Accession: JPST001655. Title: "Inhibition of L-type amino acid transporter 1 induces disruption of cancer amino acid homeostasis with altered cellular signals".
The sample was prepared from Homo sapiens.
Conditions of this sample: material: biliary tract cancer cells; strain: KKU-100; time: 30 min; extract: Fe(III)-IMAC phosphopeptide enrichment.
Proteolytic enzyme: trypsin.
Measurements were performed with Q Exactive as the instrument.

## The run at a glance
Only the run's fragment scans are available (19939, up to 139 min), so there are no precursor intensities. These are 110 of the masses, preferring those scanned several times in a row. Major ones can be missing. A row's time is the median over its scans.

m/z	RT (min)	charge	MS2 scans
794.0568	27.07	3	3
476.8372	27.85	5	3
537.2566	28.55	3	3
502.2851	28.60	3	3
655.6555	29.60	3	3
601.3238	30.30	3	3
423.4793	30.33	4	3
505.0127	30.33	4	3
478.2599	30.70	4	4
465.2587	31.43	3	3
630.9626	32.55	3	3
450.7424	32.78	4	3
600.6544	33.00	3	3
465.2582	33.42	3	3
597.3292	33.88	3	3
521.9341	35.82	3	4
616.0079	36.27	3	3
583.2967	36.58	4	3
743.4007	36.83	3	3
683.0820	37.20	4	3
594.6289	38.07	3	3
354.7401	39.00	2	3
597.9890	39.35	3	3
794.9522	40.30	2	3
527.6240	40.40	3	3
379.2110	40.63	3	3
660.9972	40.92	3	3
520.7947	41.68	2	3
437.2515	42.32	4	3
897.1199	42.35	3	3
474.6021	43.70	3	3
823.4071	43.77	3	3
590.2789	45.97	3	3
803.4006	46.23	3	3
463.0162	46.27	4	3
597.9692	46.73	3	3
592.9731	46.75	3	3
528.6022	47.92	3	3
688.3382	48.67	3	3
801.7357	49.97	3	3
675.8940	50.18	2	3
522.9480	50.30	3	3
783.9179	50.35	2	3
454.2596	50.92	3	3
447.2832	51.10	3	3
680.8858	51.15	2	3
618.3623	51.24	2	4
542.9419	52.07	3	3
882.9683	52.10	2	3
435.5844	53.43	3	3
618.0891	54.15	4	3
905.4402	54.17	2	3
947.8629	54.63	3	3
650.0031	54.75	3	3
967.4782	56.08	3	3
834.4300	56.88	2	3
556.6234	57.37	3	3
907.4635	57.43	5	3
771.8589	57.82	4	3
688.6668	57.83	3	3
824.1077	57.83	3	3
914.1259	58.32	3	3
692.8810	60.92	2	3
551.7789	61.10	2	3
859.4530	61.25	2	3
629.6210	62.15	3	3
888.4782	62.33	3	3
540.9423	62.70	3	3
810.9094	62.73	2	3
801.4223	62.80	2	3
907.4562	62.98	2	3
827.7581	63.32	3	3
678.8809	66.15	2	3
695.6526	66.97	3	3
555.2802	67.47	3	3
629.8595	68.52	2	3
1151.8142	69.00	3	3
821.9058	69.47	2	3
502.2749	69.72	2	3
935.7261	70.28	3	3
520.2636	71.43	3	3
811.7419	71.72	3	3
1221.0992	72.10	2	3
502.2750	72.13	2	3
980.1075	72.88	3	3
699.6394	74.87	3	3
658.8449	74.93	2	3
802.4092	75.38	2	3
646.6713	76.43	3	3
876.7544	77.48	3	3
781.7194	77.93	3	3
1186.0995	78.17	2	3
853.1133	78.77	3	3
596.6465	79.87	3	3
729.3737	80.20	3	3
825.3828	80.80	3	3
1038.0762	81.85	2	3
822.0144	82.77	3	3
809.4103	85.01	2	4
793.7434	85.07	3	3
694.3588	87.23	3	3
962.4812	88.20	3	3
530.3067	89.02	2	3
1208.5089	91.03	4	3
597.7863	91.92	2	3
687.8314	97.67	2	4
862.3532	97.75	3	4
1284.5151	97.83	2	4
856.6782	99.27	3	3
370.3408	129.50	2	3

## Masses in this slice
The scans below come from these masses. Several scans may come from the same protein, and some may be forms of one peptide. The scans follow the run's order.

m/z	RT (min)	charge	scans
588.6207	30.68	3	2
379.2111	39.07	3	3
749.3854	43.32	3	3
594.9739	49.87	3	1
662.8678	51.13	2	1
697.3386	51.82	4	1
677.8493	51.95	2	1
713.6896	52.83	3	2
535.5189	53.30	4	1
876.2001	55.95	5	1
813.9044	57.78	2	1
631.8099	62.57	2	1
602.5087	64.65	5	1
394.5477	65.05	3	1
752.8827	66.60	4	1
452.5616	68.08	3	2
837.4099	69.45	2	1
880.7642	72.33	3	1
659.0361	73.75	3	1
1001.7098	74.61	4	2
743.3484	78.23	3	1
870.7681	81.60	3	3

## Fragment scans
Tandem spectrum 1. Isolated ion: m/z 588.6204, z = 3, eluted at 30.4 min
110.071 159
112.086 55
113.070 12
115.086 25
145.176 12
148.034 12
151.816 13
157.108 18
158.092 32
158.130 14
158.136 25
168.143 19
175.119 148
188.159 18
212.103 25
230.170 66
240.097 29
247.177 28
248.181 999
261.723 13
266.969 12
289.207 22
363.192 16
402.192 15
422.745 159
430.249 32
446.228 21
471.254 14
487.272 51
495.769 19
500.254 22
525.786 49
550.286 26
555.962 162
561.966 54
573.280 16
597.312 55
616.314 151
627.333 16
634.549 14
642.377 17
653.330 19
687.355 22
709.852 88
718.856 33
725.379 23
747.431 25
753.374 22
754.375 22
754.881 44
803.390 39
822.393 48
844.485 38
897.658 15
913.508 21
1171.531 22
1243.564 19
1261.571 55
Annotated peaks: none
Interpretation: unidentified

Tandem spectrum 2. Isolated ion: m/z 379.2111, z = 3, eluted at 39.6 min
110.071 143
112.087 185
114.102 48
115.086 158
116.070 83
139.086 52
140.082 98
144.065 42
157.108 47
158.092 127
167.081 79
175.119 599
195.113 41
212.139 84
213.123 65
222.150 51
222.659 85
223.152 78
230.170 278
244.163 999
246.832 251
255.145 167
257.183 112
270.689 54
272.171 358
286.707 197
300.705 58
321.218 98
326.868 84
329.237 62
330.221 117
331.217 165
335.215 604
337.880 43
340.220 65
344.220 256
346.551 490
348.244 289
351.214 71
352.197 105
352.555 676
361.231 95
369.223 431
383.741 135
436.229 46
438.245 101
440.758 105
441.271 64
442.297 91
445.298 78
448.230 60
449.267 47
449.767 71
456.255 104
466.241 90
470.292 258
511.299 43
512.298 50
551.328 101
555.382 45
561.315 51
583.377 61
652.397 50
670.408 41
Annotated peaks: 112.09 (Imm-R-17), 157.11 (y1-18), 158.09 (y1-17), 175.12 (y1), 195.11 (int(PP)), 230.17 (whole tag), 244.16 (b2^2+), 255.15 (y2-17), 272.17 (y2), 300.71 (b3^2+), 331.22 (b1), 335.22 (b4-98^2+), 346.55 (precursor-98^3+), 351.21 (y3-18), 352.20 (y3-17), 369.22 (y3), 383.74 (b5-98^2+), 438.25 (y4-98), 470.29 (b2-17), 551.33 (y5-98), 583.38 (b3-17)
Interpretation: (tmt)-TRLS(ph)PPR (almost certain)
Source protein: RNA-binding protein 14 (RBM14, Q96PK6)

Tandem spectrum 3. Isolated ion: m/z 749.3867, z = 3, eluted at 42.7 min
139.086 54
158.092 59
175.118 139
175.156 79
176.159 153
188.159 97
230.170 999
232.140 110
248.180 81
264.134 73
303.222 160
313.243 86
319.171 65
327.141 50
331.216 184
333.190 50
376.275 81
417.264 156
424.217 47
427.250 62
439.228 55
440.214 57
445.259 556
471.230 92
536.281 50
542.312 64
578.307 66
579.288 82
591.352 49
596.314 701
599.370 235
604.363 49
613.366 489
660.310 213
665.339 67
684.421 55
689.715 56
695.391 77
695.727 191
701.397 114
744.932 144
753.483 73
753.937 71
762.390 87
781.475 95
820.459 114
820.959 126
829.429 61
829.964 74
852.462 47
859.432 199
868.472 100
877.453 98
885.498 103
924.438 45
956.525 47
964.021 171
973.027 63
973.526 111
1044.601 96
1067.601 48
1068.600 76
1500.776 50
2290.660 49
Annotated peaks: 158.09 (y1-17), 175.12 (y1), 230.17 (whole tag), 232.14 (y2), 303.22 (a1), 319.17 (y3), 331.22 (b1), 417.26 (a2), 424.22 (int(PPTQ)), 427.25 (b2-18), 445.26 (b2), 542.31 (b3), 596.31 (y6-64), 604.36 (b7-18^2+), 613.37 (b7^2+), 660.31 (y6), 684.42 (int(PTQK(tmt))), 744.93 (b10-98^2+), 781.48 (int(PPTQK(tmt))), 852.46 (y14-98^2+), 868.47 (b6)
Interpretation: (tmt)-TNPPTQK(tmt)PPS(ph)PPM(ox)SGR (almost certain)
Source protein: Abl interactor 1 (ABI1, Q8IZP0)

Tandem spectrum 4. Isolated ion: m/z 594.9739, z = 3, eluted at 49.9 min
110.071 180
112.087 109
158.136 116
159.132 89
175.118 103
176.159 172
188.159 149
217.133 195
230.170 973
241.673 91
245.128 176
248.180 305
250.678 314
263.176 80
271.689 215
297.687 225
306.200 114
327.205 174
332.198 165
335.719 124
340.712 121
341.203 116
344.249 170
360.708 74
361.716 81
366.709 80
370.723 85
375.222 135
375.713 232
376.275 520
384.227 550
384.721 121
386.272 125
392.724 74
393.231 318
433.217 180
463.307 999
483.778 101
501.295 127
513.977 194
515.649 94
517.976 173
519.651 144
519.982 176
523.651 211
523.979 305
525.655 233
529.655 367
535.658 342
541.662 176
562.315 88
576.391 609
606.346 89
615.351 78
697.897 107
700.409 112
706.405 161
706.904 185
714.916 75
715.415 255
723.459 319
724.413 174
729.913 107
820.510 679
Annotated peaks: 112.09 (Imm-R-17), 230.17 (whole tag), 263.18 (b2-17^2+), 271.69 (b2^2+), 306.20 (b3-98^2+), 376.28 (y1), 386.27 (b1), 433.22 (b5-98^2+), 463.31 (y2), 562.32 (precursor-98^3+), 576.39 (y3), 723.46 (y4), 820.51 (y5)
Interpretation: (tmt)-RRS(ph)SS(ph)PFLSK(tmt) (highly likely) / (tmt)-RRS(ph)S(ph)SPFLSK(tmt) (less likely) / (tmt)-RRSS(ph)S(ph)PFLSK(tmt) (less likely)
The peaks do not settle the modification site.
Source protein: Cyclin-dependent kinase 12 (CDK12, Q9NYV4)

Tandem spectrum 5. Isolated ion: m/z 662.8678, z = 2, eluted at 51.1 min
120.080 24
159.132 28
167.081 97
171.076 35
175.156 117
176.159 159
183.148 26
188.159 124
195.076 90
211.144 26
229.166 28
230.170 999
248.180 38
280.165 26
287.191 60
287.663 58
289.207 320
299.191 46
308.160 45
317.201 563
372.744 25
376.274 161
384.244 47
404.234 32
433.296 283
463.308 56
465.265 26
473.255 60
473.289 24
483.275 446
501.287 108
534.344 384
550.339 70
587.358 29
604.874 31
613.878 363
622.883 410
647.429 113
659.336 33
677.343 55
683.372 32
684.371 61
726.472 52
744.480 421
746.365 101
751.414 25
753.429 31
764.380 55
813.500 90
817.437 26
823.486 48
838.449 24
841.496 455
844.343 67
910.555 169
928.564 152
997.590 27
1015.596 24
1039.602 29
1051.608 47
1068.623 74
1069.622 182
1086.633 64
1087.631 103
Annotated peaks: 183.15 (int(PL-28)), 211.14 (int(PL)), 230.17 (whole tag), 289.21 (a1), 317.20 (b1), 372.74 (y5^2+), 376.27 (y1), 433.30 (y2), 483.28 (b3-98), 534.34 (y3), 613.88 (precursor-98^2+), 647.43 (y4), 726.47 (y5-18), 744.48 (y5), 813.50 (y6-98), 910.56 (y7-98)
Interpretation: (tmt)-SPS(ph)PLTGK(tmt) (highly likely)
Source protein: Signal-induced proliferation-associated 1-like protein 2 (SIPA1L2, Q9P2F8)

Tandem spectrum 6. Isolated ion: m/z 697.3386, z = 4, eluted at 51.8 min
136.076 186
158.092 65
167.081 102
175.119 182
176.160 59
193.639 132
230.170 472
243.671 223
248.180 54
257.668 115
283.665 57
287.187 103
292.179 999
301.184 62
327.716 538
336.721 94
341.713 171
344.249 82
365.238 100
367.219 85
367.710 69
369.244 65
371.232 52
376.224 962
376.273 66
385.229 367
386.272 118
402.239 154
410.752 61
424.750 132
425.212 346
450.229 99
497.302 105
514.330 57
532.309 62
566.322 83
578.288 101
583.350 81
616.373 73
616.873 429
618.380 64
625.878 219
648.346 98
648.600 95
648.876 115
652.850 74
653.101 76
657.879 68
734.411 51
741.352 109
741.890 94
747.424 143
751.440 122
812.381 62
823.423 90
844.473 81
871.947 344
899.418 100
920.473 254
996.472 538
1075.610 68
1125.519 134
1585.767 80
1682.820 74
Annotated peaks: 136.08 (Imm-Y), 158.09 (y1-17), 175.12 (y1), 193.64 (b1^2+), 230.17 (whole tag), 257.67 (b2^2+), 292.18 (b3-98^2+), 341.71 (b4-98^2+), 386.27 (b1), 425.21 (b5-98^2+), 450.23 (y4), 497.30 (b2-17), 514.33 (b2), 578.29 (y5), 583.35 (b3-98), 618.38 (int(PYK(tmt))), 741.35 (y6), 741.89 (y11^2+), 747.42 (int(PYK(tmt)E)), 812.38 (y7), 823.42 (y12^2+), 844.47 (int(PPYK(tmt)E)), 871.95 (y13^2+), 899.42 (y8), 920.47 (y14^2+), 996.47 (y9), 1125.52 (y10)
Interpretation: (tmt)-RQS(ph)VS(ph)PPYK(tmt)EPSAYQSSTR (almost certain)
Source protein: Cyclin-dependent kinase 12 (CDK12, Q9NYV4)

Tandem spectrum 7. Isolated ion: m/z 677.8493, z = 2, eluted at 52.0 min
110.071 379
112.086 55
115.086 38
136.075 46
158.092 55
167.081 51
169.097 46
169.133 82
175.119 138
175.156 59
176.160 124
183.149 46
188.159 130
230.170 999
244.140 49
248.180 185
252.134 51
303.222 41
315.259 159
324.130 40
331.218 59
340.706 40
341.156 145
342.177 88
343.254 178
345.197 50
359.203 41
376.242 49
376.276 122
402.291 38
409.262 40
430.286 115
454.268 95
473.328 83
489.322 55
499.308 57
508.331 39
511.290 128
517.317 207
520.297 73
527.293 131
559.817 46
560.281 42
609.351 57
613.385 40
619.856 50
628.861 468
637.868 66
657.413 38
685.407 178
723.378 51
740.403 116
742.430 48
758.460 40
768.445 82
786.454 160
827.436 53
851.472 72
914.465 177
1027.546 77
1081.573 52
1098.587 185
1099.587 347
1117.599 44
Annotated peaks: 112.09 (Imm-R-17), 158.09 (y1-17), 175.12 (y1), 230.17 (whole tag), 244.14 (y2-98), 315.26 (a1), 343.25 (b1), 402.29 (a2), 430.29 (b2), 489.32 (a3), 499.31 (b3-18), 517.32 (b3), 628.86 (precursor-98^2+), 657.41 (a5), 685.41 (b5), 740.40 (y7-98), 758.46 (a6), 768.45 (b6-18), 786.45 (b6), 827.44 (y8-98), 914.47 (y9-98)
Interpretation: (tmt)-LSSPATLNS(ph)R (almost certain)
Source protein: Trypsin (P00761, Sus scrofa), a common contaminant

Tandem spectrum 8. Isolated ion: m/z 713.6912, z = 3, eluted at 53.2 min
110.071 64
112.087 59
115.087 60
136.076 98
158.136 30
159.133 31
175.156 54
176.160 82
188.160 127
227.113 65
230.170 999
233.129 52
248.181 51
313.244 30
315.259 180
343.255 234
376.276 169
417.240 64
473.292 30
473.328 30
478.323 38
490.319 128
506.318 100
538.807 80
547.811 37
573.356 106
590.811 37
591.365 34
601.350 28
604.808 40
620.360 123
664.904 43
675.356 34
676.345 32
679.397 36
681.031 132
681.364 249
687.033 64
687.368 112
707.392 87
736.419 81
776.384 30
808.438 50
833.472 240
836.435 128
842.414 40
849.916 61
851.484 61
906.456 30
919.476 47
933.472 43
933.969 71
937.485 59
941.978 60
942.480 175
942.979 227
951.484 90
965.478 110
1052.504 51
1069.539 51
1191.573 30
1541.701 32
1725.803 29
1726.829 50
Annotated peaks: 112.09 (Imm-R-17), 136.08 (Imm-Y), 230.17 (whole tag), 315.26 (a1), 343.26 (b1), 376.28 (y1), 417.24 (y5-98^2+), 473.29 (y2-17), 478.32 (a2), 490.32 (y2), 506.32 (b2), 538.81 (y7-98^2+), 573.36 (y3-98), 604.81 (b8^2+), 620.36 (b3), 679.40 (a4), 681.03 (precursor-98^3+), 681.36 (precursor-98^3+ M+1), 707.39 (b4), 736.42 (y4-98), 776.38 (b11-98^2+), 808.44 (a5), 833.47 (y5-98), 836.44 (b5), 849.92 (y12-98^2+), 937.49 (a6), 965.48 (b6), 1052.50 (b7), 1069.54 (y6-18), 1191.57 (b8-17)
Interpretation: (tmt)-LYNSEESRPYT(ph)NK(tmt) (almost certain)
Source protein: Cyclin-dependent kinase 12 (CDK12, Q9NYV4)

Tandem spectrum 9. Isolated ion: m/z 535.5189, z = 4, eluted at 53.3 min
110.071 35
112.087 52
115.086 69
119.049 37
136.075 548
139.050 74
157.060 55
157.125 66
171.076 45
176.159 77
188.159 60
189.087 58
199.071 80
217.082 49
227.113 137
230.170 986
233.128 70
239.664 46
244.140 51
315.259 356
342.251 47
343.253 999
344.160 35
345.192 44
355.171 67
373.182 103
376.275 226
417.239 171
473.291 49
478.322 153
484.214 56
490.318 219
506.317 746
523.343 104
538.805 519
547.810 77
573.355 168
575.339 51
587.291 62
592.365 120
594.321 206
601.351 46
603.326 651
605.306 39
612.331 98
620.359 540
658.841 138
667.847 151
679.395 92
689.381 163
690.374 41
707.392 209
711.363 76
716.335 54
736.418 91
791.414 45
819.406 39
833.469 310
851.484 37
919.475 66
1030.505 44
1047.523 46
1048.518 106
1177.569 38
Same neutral mass as scan 8, at another charge and at about the same time. Recurring here: scan 8's b1, b2, b3, b4, y1 and y2.
Annotated peaks: 112.09 (Imm-R-17), 136.08 (Imm-Y), 189.09 (int(SE-28)), 199.07 (int(SE-18)), 217.08 (int(SE)), 230.17 (whole tag), 244.14 (int(SR)), 315.26 (a1), 343.25 (b1), 355.17 (int(ESR-18)), 373.18 (int(ESR)), 376.28 (y1), 417.24 (y5-98^2+), 473.29 (y2-17), 478.32 (a2), 490.32 (y2), 506.32 (b2), 538.81 (y7-98^2+), 573.36 (y3-98), 592.37 (a3), 620.36 (b3), 667.85 (y9-98^2+), 679.40 (a4), 689.38 (b4-18), 707.39 (b4), 711.36 (y10-98^2+), 736.42 (y4-98), 819.41 (b5-17), 833.47 (y5-98)
Interpretation: (tmt)-LYNSEESRPYT(ph)NK(tmt) (almost certain)
Source protein: Cyclin-dependent kinase 12 (CDK12, Q9NYV4)

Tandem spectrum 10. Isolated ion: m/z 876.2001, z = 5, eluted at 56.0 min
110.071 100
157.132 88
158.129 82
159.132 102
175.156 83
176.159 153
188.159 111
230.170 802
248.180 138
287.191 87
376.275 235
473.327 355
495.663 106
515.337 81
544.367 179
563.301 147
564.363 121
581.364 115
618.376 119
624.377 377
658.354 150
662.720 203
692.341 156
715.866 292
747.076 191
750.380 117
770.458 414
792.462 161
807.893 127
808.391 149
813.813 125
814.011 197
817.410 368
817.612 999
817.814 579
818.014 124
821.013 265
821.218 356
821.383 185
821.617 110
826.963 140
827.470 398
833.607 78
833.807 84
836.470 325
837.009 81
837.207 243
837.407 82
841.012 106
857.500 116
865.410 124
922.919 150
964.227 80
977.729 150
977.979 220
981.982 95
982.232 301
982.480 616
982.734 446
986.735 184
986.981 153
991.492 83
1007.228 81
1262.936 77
Annotated peaks: 110.07 (Imm-H), 230.17 (whole tag), 287.19 (b1), 376.28 (y1), 473.33 (y2), 495.66 (y7^3+), 544.37 (y3), 563.30 (b3), 564.36 (y6^2+), 581.36 (y9^3+), 624.38 (y10^3+), 658.35 (b7^2+), 662.72 (y11^3+), 692.34 (b4), 715.87 (b8^2+), 750.38 (b9-98^2+), 770.46 (y5), 807.89 (b10-98^2+), 808.39 (b10-98^2+ M+1), 821.38 (b5), 865.41 (b11-98^2+), 922.92 (b12-98^2+)
Interpretation: (tmt)-GFEEEHK(tmt)DS(ph)DDDS(ph)S(ph)DDEQEK(tmt)K(tmt)PEAPK(tmt) (almost certain)
Source protein: Splicing factor 3B subunit 2 (SF3B2, Q13435)

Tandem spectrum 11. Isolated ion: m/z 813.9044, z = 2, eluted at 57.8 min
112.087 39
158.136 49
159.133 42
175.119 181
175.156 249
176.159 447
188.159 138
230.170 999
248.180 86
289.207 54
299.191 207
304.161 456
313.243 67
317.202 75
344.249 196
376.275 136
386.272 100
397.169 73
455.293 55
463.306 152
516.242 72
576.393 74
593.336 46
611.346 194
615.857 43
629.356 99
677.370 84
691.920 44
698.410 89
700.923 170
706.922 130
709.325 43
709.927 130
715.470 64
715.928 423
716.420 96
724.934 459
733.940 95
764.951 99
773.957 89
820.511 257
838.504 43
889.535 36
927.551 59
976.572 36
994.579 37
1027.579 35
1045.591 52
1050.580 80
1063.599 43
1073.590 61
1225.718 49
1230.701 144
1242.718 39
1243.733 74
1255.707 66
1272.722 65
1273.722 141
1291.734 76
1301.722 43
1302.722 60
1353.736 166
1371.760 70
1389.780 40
Compared with scan 4, the neutral mass is about 156.11 Da lighter. The peaks in common include scan 4's b1, y1, y2, y3 and y5.
Annotated peaks: 112.09 (Imm-R-17), 230.17 (whole tag), 376.28 (y1), 386.27 (b1), 455.29 (b2-98), 463.31 (y2), 576.39 (y3), 709.33 (b4-98), 820.51 (y5), 889.54 (y6-98), 976.57 (y7-98)
Interpretation: (tmt)-RS(ph)SS(ph)PFLSK(tmt) (about even) / (tmt)-RS(ph)S(ph)SPFLSK(tmt) (less likely) / (tmt)-RSS(ph)S(ph)PFLSK(tmt) (less likely)
The peaks do not settle the modification site.
Source protein: Cyclin-dependent kinase 12 (CDK12, Q9NYV4)

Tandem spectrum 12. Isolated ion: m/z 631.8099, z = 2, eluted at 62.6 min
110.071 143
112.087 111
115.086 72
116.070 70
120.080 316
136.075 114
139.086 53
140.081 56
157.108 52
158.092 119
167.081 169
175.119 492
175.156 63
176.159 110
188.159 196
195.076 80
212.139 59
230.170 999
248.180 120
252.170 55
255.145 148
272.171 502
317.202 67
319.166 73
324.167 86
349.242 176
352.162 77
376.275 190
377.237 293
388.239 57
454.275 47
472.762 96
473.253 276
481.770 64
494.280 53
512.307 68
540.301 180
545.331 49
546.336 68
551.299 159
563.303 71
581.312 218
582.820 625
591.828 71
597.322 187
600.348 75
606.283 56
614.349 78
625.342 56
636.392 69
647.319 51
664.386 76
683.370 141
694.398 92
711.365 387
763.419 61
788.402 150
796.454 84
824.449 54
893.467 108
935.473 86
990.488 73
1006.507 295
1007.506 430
Annotated peaks: 112.09 (Imm-R-17), 120.08 (Imm-F), 136.08 (Imm-Y), 157.11 (y1-18), 158.09 (y1-17), 175.12 (y1), 230.17 (whole tag), 255.15 (y2-17), 272.17 (y2), 349.24 (a1), 377.24 (b1), 454.28 (y4-98), 512.31 (a2), 540.30 (b2), 582.82 (precursor-98^2+), 597.32 (b3), 625.34 (y6-98), 683.37 (a4), 711.37 (b4), 788.40 (y7-98), 796.45 (a5), 824.45 (b5), 893.47 (b6-98)
Interpretation: (tmt)-FYGNLS(ph)PR (almost certain)
Source protein: Signal-induced proliferation-associated 1-like protein 2 (SIPA1L2, Q9P2F8)

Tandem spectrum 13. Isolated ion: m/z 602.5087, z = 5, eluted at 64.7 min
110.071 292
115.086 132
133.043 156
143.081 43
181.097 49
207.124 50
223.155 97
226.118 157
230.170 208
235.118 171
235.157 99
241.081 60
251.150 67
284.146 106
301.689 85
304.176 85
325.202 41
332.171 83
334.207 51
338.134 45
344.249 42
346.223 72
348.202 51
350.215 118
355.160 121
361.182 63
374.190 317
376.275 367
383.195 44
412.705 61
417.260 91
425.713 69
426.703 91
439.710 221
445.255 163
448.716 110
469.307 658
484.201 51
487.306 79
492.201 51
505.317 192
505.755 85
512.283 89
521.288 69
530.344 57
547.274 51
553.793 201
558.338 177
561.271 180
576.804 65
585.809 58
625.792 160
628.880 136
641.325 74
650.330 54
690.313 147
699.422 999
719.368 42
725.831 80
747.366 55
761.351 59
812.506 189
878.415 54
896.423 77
Annotated peaks: 110.07 (Imm-H), 115.09 (int(AA-28)), 133.04 (Imm-C(cam)), 143.08 (int(AA)), 207.12 (int(PH-28)), 223.16 (int(HI-28)), 226.12 (int(PQ)), 230.17 (whole tag), 235.12 (int(PH)), 235.16 (b2-98^2+), 251.15 (int(HI)), 284.15 (b2^2+), 301.69 (y3^2+), 332.17 (int(PPH)), 334.21 (b4-98^2+), 348.20 (int(PHI)), 350.22 (y4^2+), 355.16 (int(PQE)), 374.19 (b4-18^2+), 376.28 (y1), 383.20 (b4^2+), 439.71 (b5-18^2+), 445.26 (int(PPHI)), 448.72 (b5^2+), 469.31 (b2-98), 484.20 (int(PQEE)), 487.31 (y2-18), 492.20 (int(C(cam)PPH)), 505.32 (y2), 512.28 (b7-98^2+), 558.34 (int(PPHIL)), 561.27 (b7^2+), 576.80 (b8-98^2+), 625.79 (b8^2+), 628.88 (y9^2+), 641.33 (b9-98^2+), 690.31 (b9^2+), 699.42 (y4), 725.83 (b10^2+), 761.35 (b11^2+), 812.51 (y5), 878.42 (b21^3+), 896.42 (b5)
Interpretation: (tmt)-RT(ph)PTMPQEEAAAC(cam)PPHILPPEK(tmt) (almost certain)
Source protein: Cyclin-dependent kinase 12 (CDK12, Q9NYV4)

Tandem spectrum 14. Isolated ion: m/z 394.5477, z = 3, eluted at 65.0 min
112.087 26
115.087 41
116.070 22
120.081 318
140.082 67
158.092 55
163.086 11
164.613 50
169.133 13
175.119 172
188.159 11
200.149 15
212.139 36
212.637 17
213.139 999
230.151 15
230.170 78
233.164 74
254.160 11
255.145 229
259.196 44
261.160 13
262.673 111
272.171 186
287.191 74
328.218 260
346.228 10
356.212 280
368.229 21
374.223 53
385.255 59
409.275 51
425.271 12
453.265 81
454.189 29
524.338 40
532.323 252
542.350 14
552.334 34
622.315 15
Annotated peaks: 112.09 (Imm-R-17), 120.08 (Imm-F), 158.09 (y1-17), 175.12 (y1), 230.17 (whole tag), 233.16 (int(FL-28)), 254.16 (y2-18), 255.15 (y2-17), 259.20 (a1), 261.16 (int(FL)), 272.17 (y2), 287.19 (b1), 356.21 (b2-98), 368.23 (y3-17), 385.26 (y3), 453.27 (b3-98), 454.19 (b2), 532.32 (y4), 552.33 (b4-98)
Interpretation: (tmt)-GS(ph)PVFLPR (almost certain)
Source protein: Cyclin-dependent kinase 12 (CDK12, Q9NYV4)

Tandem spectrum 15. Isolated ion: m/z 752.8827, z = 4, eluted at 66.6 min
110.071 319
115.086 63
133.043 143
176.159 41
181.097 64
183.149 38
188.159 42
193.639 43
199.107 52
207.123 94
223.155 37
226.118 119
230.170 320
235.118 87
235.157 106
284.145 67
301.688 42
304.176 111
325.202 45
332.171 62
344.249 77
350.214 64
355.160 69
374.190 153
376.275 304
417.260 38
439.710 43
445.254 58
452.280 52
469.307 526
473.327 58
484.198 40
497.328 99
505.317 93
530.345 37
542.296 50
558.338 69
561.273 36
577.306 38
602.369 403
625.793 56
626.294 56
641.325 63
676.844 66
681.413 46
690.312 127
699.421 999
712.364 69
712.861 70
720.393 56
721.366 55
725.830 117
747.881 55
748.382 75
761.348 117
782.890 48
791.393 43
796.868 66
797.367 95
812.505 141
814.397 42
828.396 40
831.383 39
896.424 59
The same neutral mass as scan 13, at another charge, but 2 min later. Recurring here: scan 13's b10^2+, b11^2+, y1, y2, y3^2+, y4, y4^2+ and y5.
Annotated peaks: 110.07 (Imm-H), 133.04 (Imm-C(cam)), 181.10 (int(PT-18)), 193.64 (b1^2+), 199.11 (int(PT)), 207.12 (int(PH-28)), 226.12 (int(PQ)), 230.17 (whole tag), 235.12 (int(PH)), 235.16 (b2-98^2+), 284.15 (b2^2+), 301.69 (y3^2+), 332.17 (int(PPH)), 350.21 (y4^2+), 355.16 (int(PQE)), 374.19 (b4-18^2+), 376.28 (y1), 439.71 (b5-18^2+), 445.25 (int(PPHI)), 469.31 (b2-98), 505.32 (y2), 558.34 (int(PPHIL)), 561.27 (b7^2+), 602.37 (y3), 625.79 (b8^2+), 626.29 (b8^2+ M+1), 641.33 (b9-98^2+), 676.84 (b10-98^2+), 681.41 (y4-18), 690.31 (b9^2+), 699.42 (y4), 712.36 (b11-98^2+), 712.86 (b11-98^2+ M+1), 725.83 (b10^2+), 747.88 (b12-98^2+), 748.38 (precursor-18^4+), 761.35 (b11^2+), 796.87 (b12^2+), 797.37 (b12^2+ M+1), 812.51 (y5), 896.42 (b5)
Interpretation: (tmt)-RT(ph)PTMPQEEAAAC(cam)PPHILPPEK(tmt) (almost certain)
Source protein: Cyclin-dependent kinase 12 (CDK12, Q9NYV4)

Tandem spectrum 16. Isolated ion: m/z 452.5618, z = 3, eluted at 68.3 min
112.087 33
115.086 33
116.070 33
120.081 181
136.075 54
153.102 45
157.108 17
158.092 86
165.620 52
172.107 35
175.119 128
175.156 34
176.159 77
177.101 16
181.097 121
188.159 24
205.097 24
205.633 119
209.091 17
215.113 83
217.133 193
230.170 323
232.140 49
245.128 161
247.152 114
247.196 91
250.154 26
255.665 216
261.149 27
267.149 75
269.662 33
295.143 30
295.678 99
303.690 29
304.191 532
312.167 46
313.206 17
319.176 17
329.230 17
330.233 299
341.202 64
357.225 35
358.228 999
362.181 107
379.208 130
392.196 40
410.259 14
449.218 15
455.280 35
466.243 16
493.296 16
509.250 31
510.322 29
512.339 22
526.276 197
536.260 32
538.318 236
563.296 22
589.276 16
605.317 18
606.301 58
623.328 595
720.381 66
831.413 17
Annotated peaks: 112.09 (Imm-R-17), 120.08 (Imm-F), 157.11 (y1-18), 158.09 (y1-17), 175.12 (y1), 177.10 (int(FG-28)), 205.10 (int(FG)), 215.11 (y2-17), 217.13 (int(PF-28)), 230.17 (whole tag), 232.14 (y2), 245.13 (int(PF)), 267.15 (int(FF-28)), 295.14 (int(FF)), 312.17 (y5^2+), 330.23 (a1), 358.23 (b1), 362.18 (y3-17), 379.21 (y3), 392.20 (int(PFF)), 449.22 (int(PFFG)), 455.28 (b2), 509.25 (y4-17), 526.28 (y4), 538.32 (b3-98), 606.30 (y5-17), 623.33 (y5), 720.38 (y6)
Interpretation: (tmt)-QPT(ph)PPFFGR (almost certain)
Source protein: RNA-binding protein 14 (RBM14, Q96PK6)

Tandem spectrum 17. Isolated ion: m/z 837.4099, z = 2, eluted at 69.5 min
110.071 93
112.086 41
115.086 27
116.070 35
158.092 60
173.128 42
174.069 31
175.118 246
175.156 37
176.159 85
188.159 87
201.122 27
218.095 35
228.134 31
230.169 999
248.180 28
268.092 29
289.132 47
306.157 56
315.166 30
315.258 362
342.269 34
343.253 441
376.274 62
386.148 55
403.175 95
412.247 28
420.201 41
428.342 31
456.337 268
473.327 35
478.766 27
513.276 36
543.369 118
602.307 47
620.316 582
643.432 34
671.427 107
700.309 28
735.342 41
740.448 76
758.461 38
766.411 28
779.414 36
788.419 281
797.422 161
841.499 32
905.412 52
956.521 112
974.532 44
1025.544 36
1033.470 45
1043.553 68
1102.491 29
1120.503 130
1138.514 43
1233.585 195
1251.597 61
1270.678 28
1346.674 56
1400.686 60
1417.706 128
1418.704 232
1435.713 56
Annotated peaks: 112.09 (Imm-R-17), 158.09 (y1-17), 173.13 (int(LS-28)), 175.12 (y1), 201.12 (int(LS)), 228.13 (int(LN)), 230.17 (whole tag), 289.13 (y2-17), 306.16 (y2), 315.17 (int(SLN)), 315.26 (a1), 343.25 (b1), 403.18 (y3-17), 420.20 (y3), 428.34 (a2), 456.34 (b2), 543.37 (b3), 602.31 (y5-18), 620.32 (y5), 643.43 (a4), 671.43 (b4), 735.34 (y6), 740.45 (b5-18), 758.46 (b5), 788.42 (precursor-98^2+), 841.50 (b6-98), 905.41 (y8-98), 956.52 (b7-98), 1033.47 (y9-98), 1043.55 (b8-98), 1120.50 (y10-98), 1233.59 (y11-98), 1270.68 (b10-98)
Interpretation: (tmt)-ILSQST(ph)DSLNMR (more likely than not) / (tmt)-ILSQS(ph)TDSLNMR (less likely)
The peaks do not settle the modification site.
Source protein: Rho guanine nucleotide exchange factor 2 (ARHGEF2, Q92974)

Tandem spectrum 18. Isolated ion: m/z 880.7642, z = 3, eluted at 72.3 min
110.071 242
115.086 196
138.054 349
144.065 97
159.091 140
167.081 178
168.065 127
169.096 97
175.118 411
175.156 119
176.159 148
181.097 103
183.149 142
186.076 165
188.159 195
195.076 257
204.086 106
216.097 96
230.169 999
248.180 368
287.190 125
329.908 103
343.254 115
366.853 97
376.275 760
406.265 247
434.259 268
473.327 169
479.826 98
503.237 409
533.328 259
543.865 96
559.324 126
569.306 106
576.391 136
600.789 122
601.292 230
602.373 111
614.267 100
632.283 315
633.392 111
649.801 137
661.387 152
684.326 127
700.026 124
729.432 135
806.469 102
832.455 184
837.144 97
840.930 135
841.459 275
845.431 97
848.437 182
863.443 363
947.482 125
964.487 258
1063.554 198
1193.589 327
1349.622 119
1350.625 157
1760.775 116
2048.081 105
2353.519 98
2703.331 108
Annotated peaks: 175.12 (y1), 230.17 (whole tag), 287.19 (b1), 406.27 (a2), 434.26 (b2), 503.24 (y4), 533.33 (b3), 569.31 (int(PIRSD)), 600.79 (y10^2+), 614.27 (y5-18), 632.28 (y5), 633.39 (a4), 661.39 (b4), 845.43 (b6-18), 863.44 (b6), 947.48 (b15^2+), 964.49 (b7), 1063.55 (b8), 1760.78 (y15-17)
Interpretation: (tmt)-GFVQSDTVLPS(ph)PIRSDEPAC(cam)R (highly likely)
Source protein: Palmitoyltransferase ZDHHC18 (ZDHHC18, Q9NUE0)

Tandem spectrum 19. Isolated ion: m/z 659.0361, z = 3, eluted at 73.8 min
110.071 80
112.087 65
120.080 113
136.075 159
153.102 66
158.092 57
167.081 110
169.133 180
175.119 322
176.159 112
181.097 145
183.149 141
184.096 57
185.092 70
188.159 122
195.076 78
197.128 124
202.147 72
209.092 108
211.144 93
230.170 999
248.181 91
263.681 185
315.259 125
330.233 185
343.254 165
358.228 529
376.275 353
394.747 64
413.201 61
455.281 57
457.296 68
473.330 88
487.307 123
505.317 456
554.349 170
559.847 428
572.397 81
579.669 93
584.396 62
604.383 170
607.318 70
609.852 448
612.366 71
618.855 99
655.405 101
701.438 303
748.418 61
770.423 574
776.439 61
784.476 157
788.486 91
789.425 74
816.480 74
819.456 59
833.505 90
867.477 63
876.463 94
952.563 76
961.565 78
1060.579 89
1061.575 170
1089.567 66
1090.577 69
Annotated peaks: 230.17 (whole tag), 330.23 (a1), 358.23 (b1), 376.28 (y1), 413.20 (int(PVTD)), 455.28 (b2), 487.31 (y2-18), 505.32 (y2), 554.35 (b3), 604.38 (y3), 701.44 (y4), 770.42 (b5), 784.48 (y5-98), 867.48 (b6)
Interpretation: (tmt)-QPVTDPLLT(ph)PVEK(tmt) (almost certain)
Source protein: U3 small nucleolar RNA-associated protein 14 homolog A (UTP14A, Q9BVJ6)

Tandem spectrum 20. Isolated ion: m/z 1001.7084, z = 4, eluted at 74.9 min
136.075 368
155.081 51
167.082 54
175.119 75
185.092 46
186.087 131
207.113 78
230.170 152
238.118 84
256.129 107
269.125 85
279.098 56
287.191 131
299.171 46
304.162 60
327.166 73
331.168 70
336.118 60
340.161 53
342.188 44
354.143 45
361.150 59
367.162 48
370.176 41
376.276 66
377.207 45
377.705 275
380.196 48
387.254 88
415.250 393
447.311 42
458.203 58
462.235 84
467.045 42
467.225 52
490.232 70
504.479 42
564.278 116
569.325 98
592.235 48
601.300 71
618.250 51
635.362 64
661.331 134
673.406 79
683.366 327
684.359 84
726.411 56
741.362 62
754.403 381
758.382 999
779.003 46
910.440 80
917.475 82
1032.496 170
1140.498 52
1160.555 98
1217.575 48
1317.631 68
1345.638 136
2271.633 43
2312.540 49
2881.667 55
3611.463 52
Annotated peaks: 136.08 (Imm-Y), 155.08 (int(PG)), 167.08 (int(PS-18)), 175.12 (y1), 185.09 (int(PS)), 186.09 (int(NA)), 230.17 (whole tag), 238.12 (int(PSA-18)), 256.13 (int(PSA)), 269.13 (int(PGN)), 279.10 (int(YD)), 287.19 (b1), 299.17 (int(GAVA)), 304.16 (y2), 327.17 (int(PSAA)), 331.17 (y5^2+), 336.12 (int(YDG)), 340.16 (int(PGNA)), 387.25 (a2), 415.25 (b2), 467.23 (y3), 490.23 (int(PSAAY)), 564.28 (y4), 569.33 (b4), 618.25 (int(PGNAYD)), 661.33 (y5), 683.37 (b5), 726.41 (a6), 741.36 (y6-17), 754.40 (b6), 758.38 (y6), 917.48 (b7), 1032.50 (b8), 1160.56 (b10), 1217.58 (b11), 1317.63 (a12), 1345.64 (b12)
Interpretation: (tmt)-GQPGNAYDGAGQPSAAYLSMSQGAVANANST(ph)PPPYER (about even) / (tmt)-GQPGNAYDGAGQPSAAYLSMSQGAVANANS(ph)TPPPYER (less likely) / (tmt)-GQPGNAYDGAGQPS(ph)AAYLSMSQGAVANANSTPPPYER (less likely) / (tmt)-GQPGNAYDGAGQPSAAYLS(ph)MSQGAVANANSTPPPYER (less likely)
The peaks do not settle the modification site.
Source protein: RNA-binding protein 14 (RBM14, Q96PK6), if the peptide is right

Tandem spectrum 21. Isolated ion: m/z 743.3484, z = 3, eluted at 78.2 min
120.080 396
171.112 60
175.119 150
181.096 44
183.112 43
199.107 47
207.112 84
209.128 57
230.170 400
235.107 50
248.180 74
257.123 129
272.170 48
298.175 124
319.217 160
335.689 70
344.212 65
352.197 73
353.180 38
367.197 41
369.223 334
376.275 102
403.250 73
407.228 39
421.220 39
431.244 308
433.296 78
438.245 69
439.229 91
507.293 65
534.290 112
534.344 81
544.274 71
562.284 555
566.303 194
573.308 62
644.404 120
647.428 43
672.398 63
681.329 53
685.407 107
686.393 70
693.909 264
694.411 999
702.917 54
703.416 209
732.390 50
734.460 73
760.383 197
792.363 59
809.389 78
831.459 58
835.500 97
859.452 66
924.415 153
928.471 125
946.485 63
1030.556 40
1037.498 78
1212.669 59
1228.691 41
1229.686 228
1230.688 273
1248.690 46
Annotated peaks: 120.08 (Imm-F), 175.12 (y1), 230.17 (whole tag), 272.17 (y2), 298.18 (int(PTV)), 344.21 (b1), 352.20 (y3-17), 369.22 (y3), 403.25 (a2), 431.24 (b2), 438.25 (y4-98), 534.29 (a3), 544.27 (b3-18), 562.28 (b3), 566.30 (y5-98), 681.33 (y6-98), 732.39 (a5), 760.38 (b5), 809.39 (y7-98), 831.46 (a6), 859.45 (b6), 924.42 (y8-98), 928.47 (b7-18), 946.49 (b7), 1037.50 (y9-98)
Interpretation: (tmt)-NSMPTVSFLDQDQS(ph)PPR (almost certain)
Source protein: Rho GTPase-activating protein 32 (ARHGAP32, A7KAX9)

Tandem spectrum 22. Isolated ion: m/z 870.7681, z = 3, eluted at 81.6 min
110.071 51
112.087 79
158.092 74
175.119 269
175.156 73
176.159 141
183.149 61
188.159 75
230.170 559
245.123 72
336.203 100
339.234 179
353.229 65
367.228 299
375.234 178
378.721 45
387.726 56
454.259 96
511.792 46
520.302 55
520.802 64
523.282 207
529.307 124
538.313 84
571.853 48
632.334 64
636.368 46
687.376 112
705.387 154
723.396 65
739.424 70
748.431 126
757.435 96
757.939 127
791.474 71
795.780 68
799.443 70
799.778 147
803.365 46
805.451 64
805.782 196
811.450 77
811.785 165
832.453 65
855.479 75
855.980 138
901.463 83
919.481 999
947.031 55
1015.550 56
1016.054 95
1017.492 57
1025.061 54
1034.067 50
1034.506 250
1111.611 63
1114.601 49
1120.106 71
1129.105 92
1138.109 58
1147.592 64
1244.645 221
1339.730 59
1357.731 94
Annotated peaks: 110.07 (Imm-H), 112.09 (Imm-R-17), 158.09 (y1-17), 175.12 (y1), 230.17 (whole tag), 245.12 (y2-17), 339.23 (a1), 353.23 (int(PVR)), 367.23 (b1), 375.23 (y3), 454.26 (b2), 523.28 (b3-18), 538.31 (b8-98^2+), 632.33 (y6), 636.37 (b4-18), 723.40 (b5-98), 757.44 (b12-98^2+), 757.94 (b12-98^2+ M+1), 803.37 (b5-18), 832.45 (y8), 1017.49 (b7), 1339.73 (y13-98)
Interpretation: (tmt)-HSSIS(ph)PVRLPLN(deam)S(ph)SLGAELSR (highly likely)
Source protein: Cyclin-dependent kinase 12 (CDK12, Q9NYV4)

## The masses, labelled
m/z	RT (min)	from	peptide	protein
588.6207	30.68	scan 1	unassigned	-
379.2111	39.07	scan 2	(tmt)-TRLS(ph)PPR	RBM14
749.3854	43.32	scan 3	(tmt)-TNPPTQK(tmt)PPS(ph)PPM(ox)SGR	ABI1
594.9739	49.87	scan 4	(tmt)-RRS(ph)SS(ph)PFLSK(tmt) (site uncertain)	CDK12
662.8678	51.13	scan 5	(tmt)-SPS(ph)PLTGK(tmt)	SIPA1L2
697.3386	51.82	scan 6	(tmt)-RQS(ph)VS(ph)PPYK(tmt)EPSAYQSSTR	CDK12
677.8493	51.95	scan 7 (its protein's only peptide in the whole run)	(tmt)-LSSPATLNS(ph)R	Trypsin (P00761) of Sus scrofa, a contaminant (rests on one peptide)
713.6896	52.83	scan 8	(tmt)-LYNSEESRPYT(ph)NK(tmt)	CDK12
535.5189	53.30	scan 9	(tmt)-LYNSEESRPYT(ph)NK(tmt)	CDK12
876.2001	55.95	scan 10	(tmt)-GFEEEHK(tmt)DS(ph)DDDS(ph)S(ph)DDEQEK(tmt)K(tmt)PEAPK(tmt)	SF3B2
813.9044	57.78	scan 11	(tmt)-RS(ph)SS(ph)PFLSK(tmt) (site uncertain)	CDK12
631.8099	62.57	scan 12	(tmt)-FYGNLS(ph)PR	SIPA1L2
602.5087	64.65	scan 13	(tmt)-RT(ph)PTMPQEEAAAC(cam)PPHILPPEK(tmt)	CDK12
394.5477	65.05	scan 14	(tmt)-GS(ph)PVFLPR	CDK12
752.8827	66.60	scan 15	(tmt)-RT(ph)PTMPQEEAAAC(cam)PPHILPPEK(tmt)	CDK12
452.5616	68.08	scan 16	(tmt)-QPT(ph)PPFFGR	RBM14
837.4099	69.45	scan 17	(tmt)-ILSQST(ph)DSLNMR (site uncertain)	ARHGEF2
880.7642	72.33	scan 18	(tmt)-GFVQSDTVLPS(ph)PIRSDEPAC(cam)R	ZDHHC18
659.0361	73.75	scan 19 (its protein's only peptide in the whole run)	(tmt)-QPVTDPLLT(ph)PVEK(tmt)	UTP14A (rests on one peptide)
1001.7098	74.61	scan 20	(tmt)-GQPGNAYDGAGQPSAAYLSMSQGAVANANST(ph)PPPYER (only a guess)	RBM14, if the peptide is right
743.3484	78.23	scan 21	(tmt)-NSMPTVSFLDQDQS(ph)PPR	ARHGAP32
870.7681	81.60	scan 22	(tmt)-HSSIS(ph)PVRLPLN(deam)S(ph)SLGAELSR	CDK12

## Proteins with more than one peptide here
- Scans 2 and 16: 2 peptides of RNA-binding protein 14 (RBM14, Q96PK6). These scans cover residues 204-212 and 579-585 of its 669 residues. Scan 20 may belong here too.
- Scans 4, 6, 8, 9, 11, 13, 14, 15 and 22: 7 peptides of Cyclin-dependent kinase 12 (CDK12, Q9NYV4). These scans cover residues 272-290, 330-339, 381-401, 422-429, 883-895 and 1243-1264 of its 1490 residues.
- Scans 5 and 12: 2 peptides of Signal-induced proliferation-associated 1-like protein 2 (SIPA1L2, Q9P2F8). These scans cover residues 1473-1480 and 1650-1657 of its 1722 residues.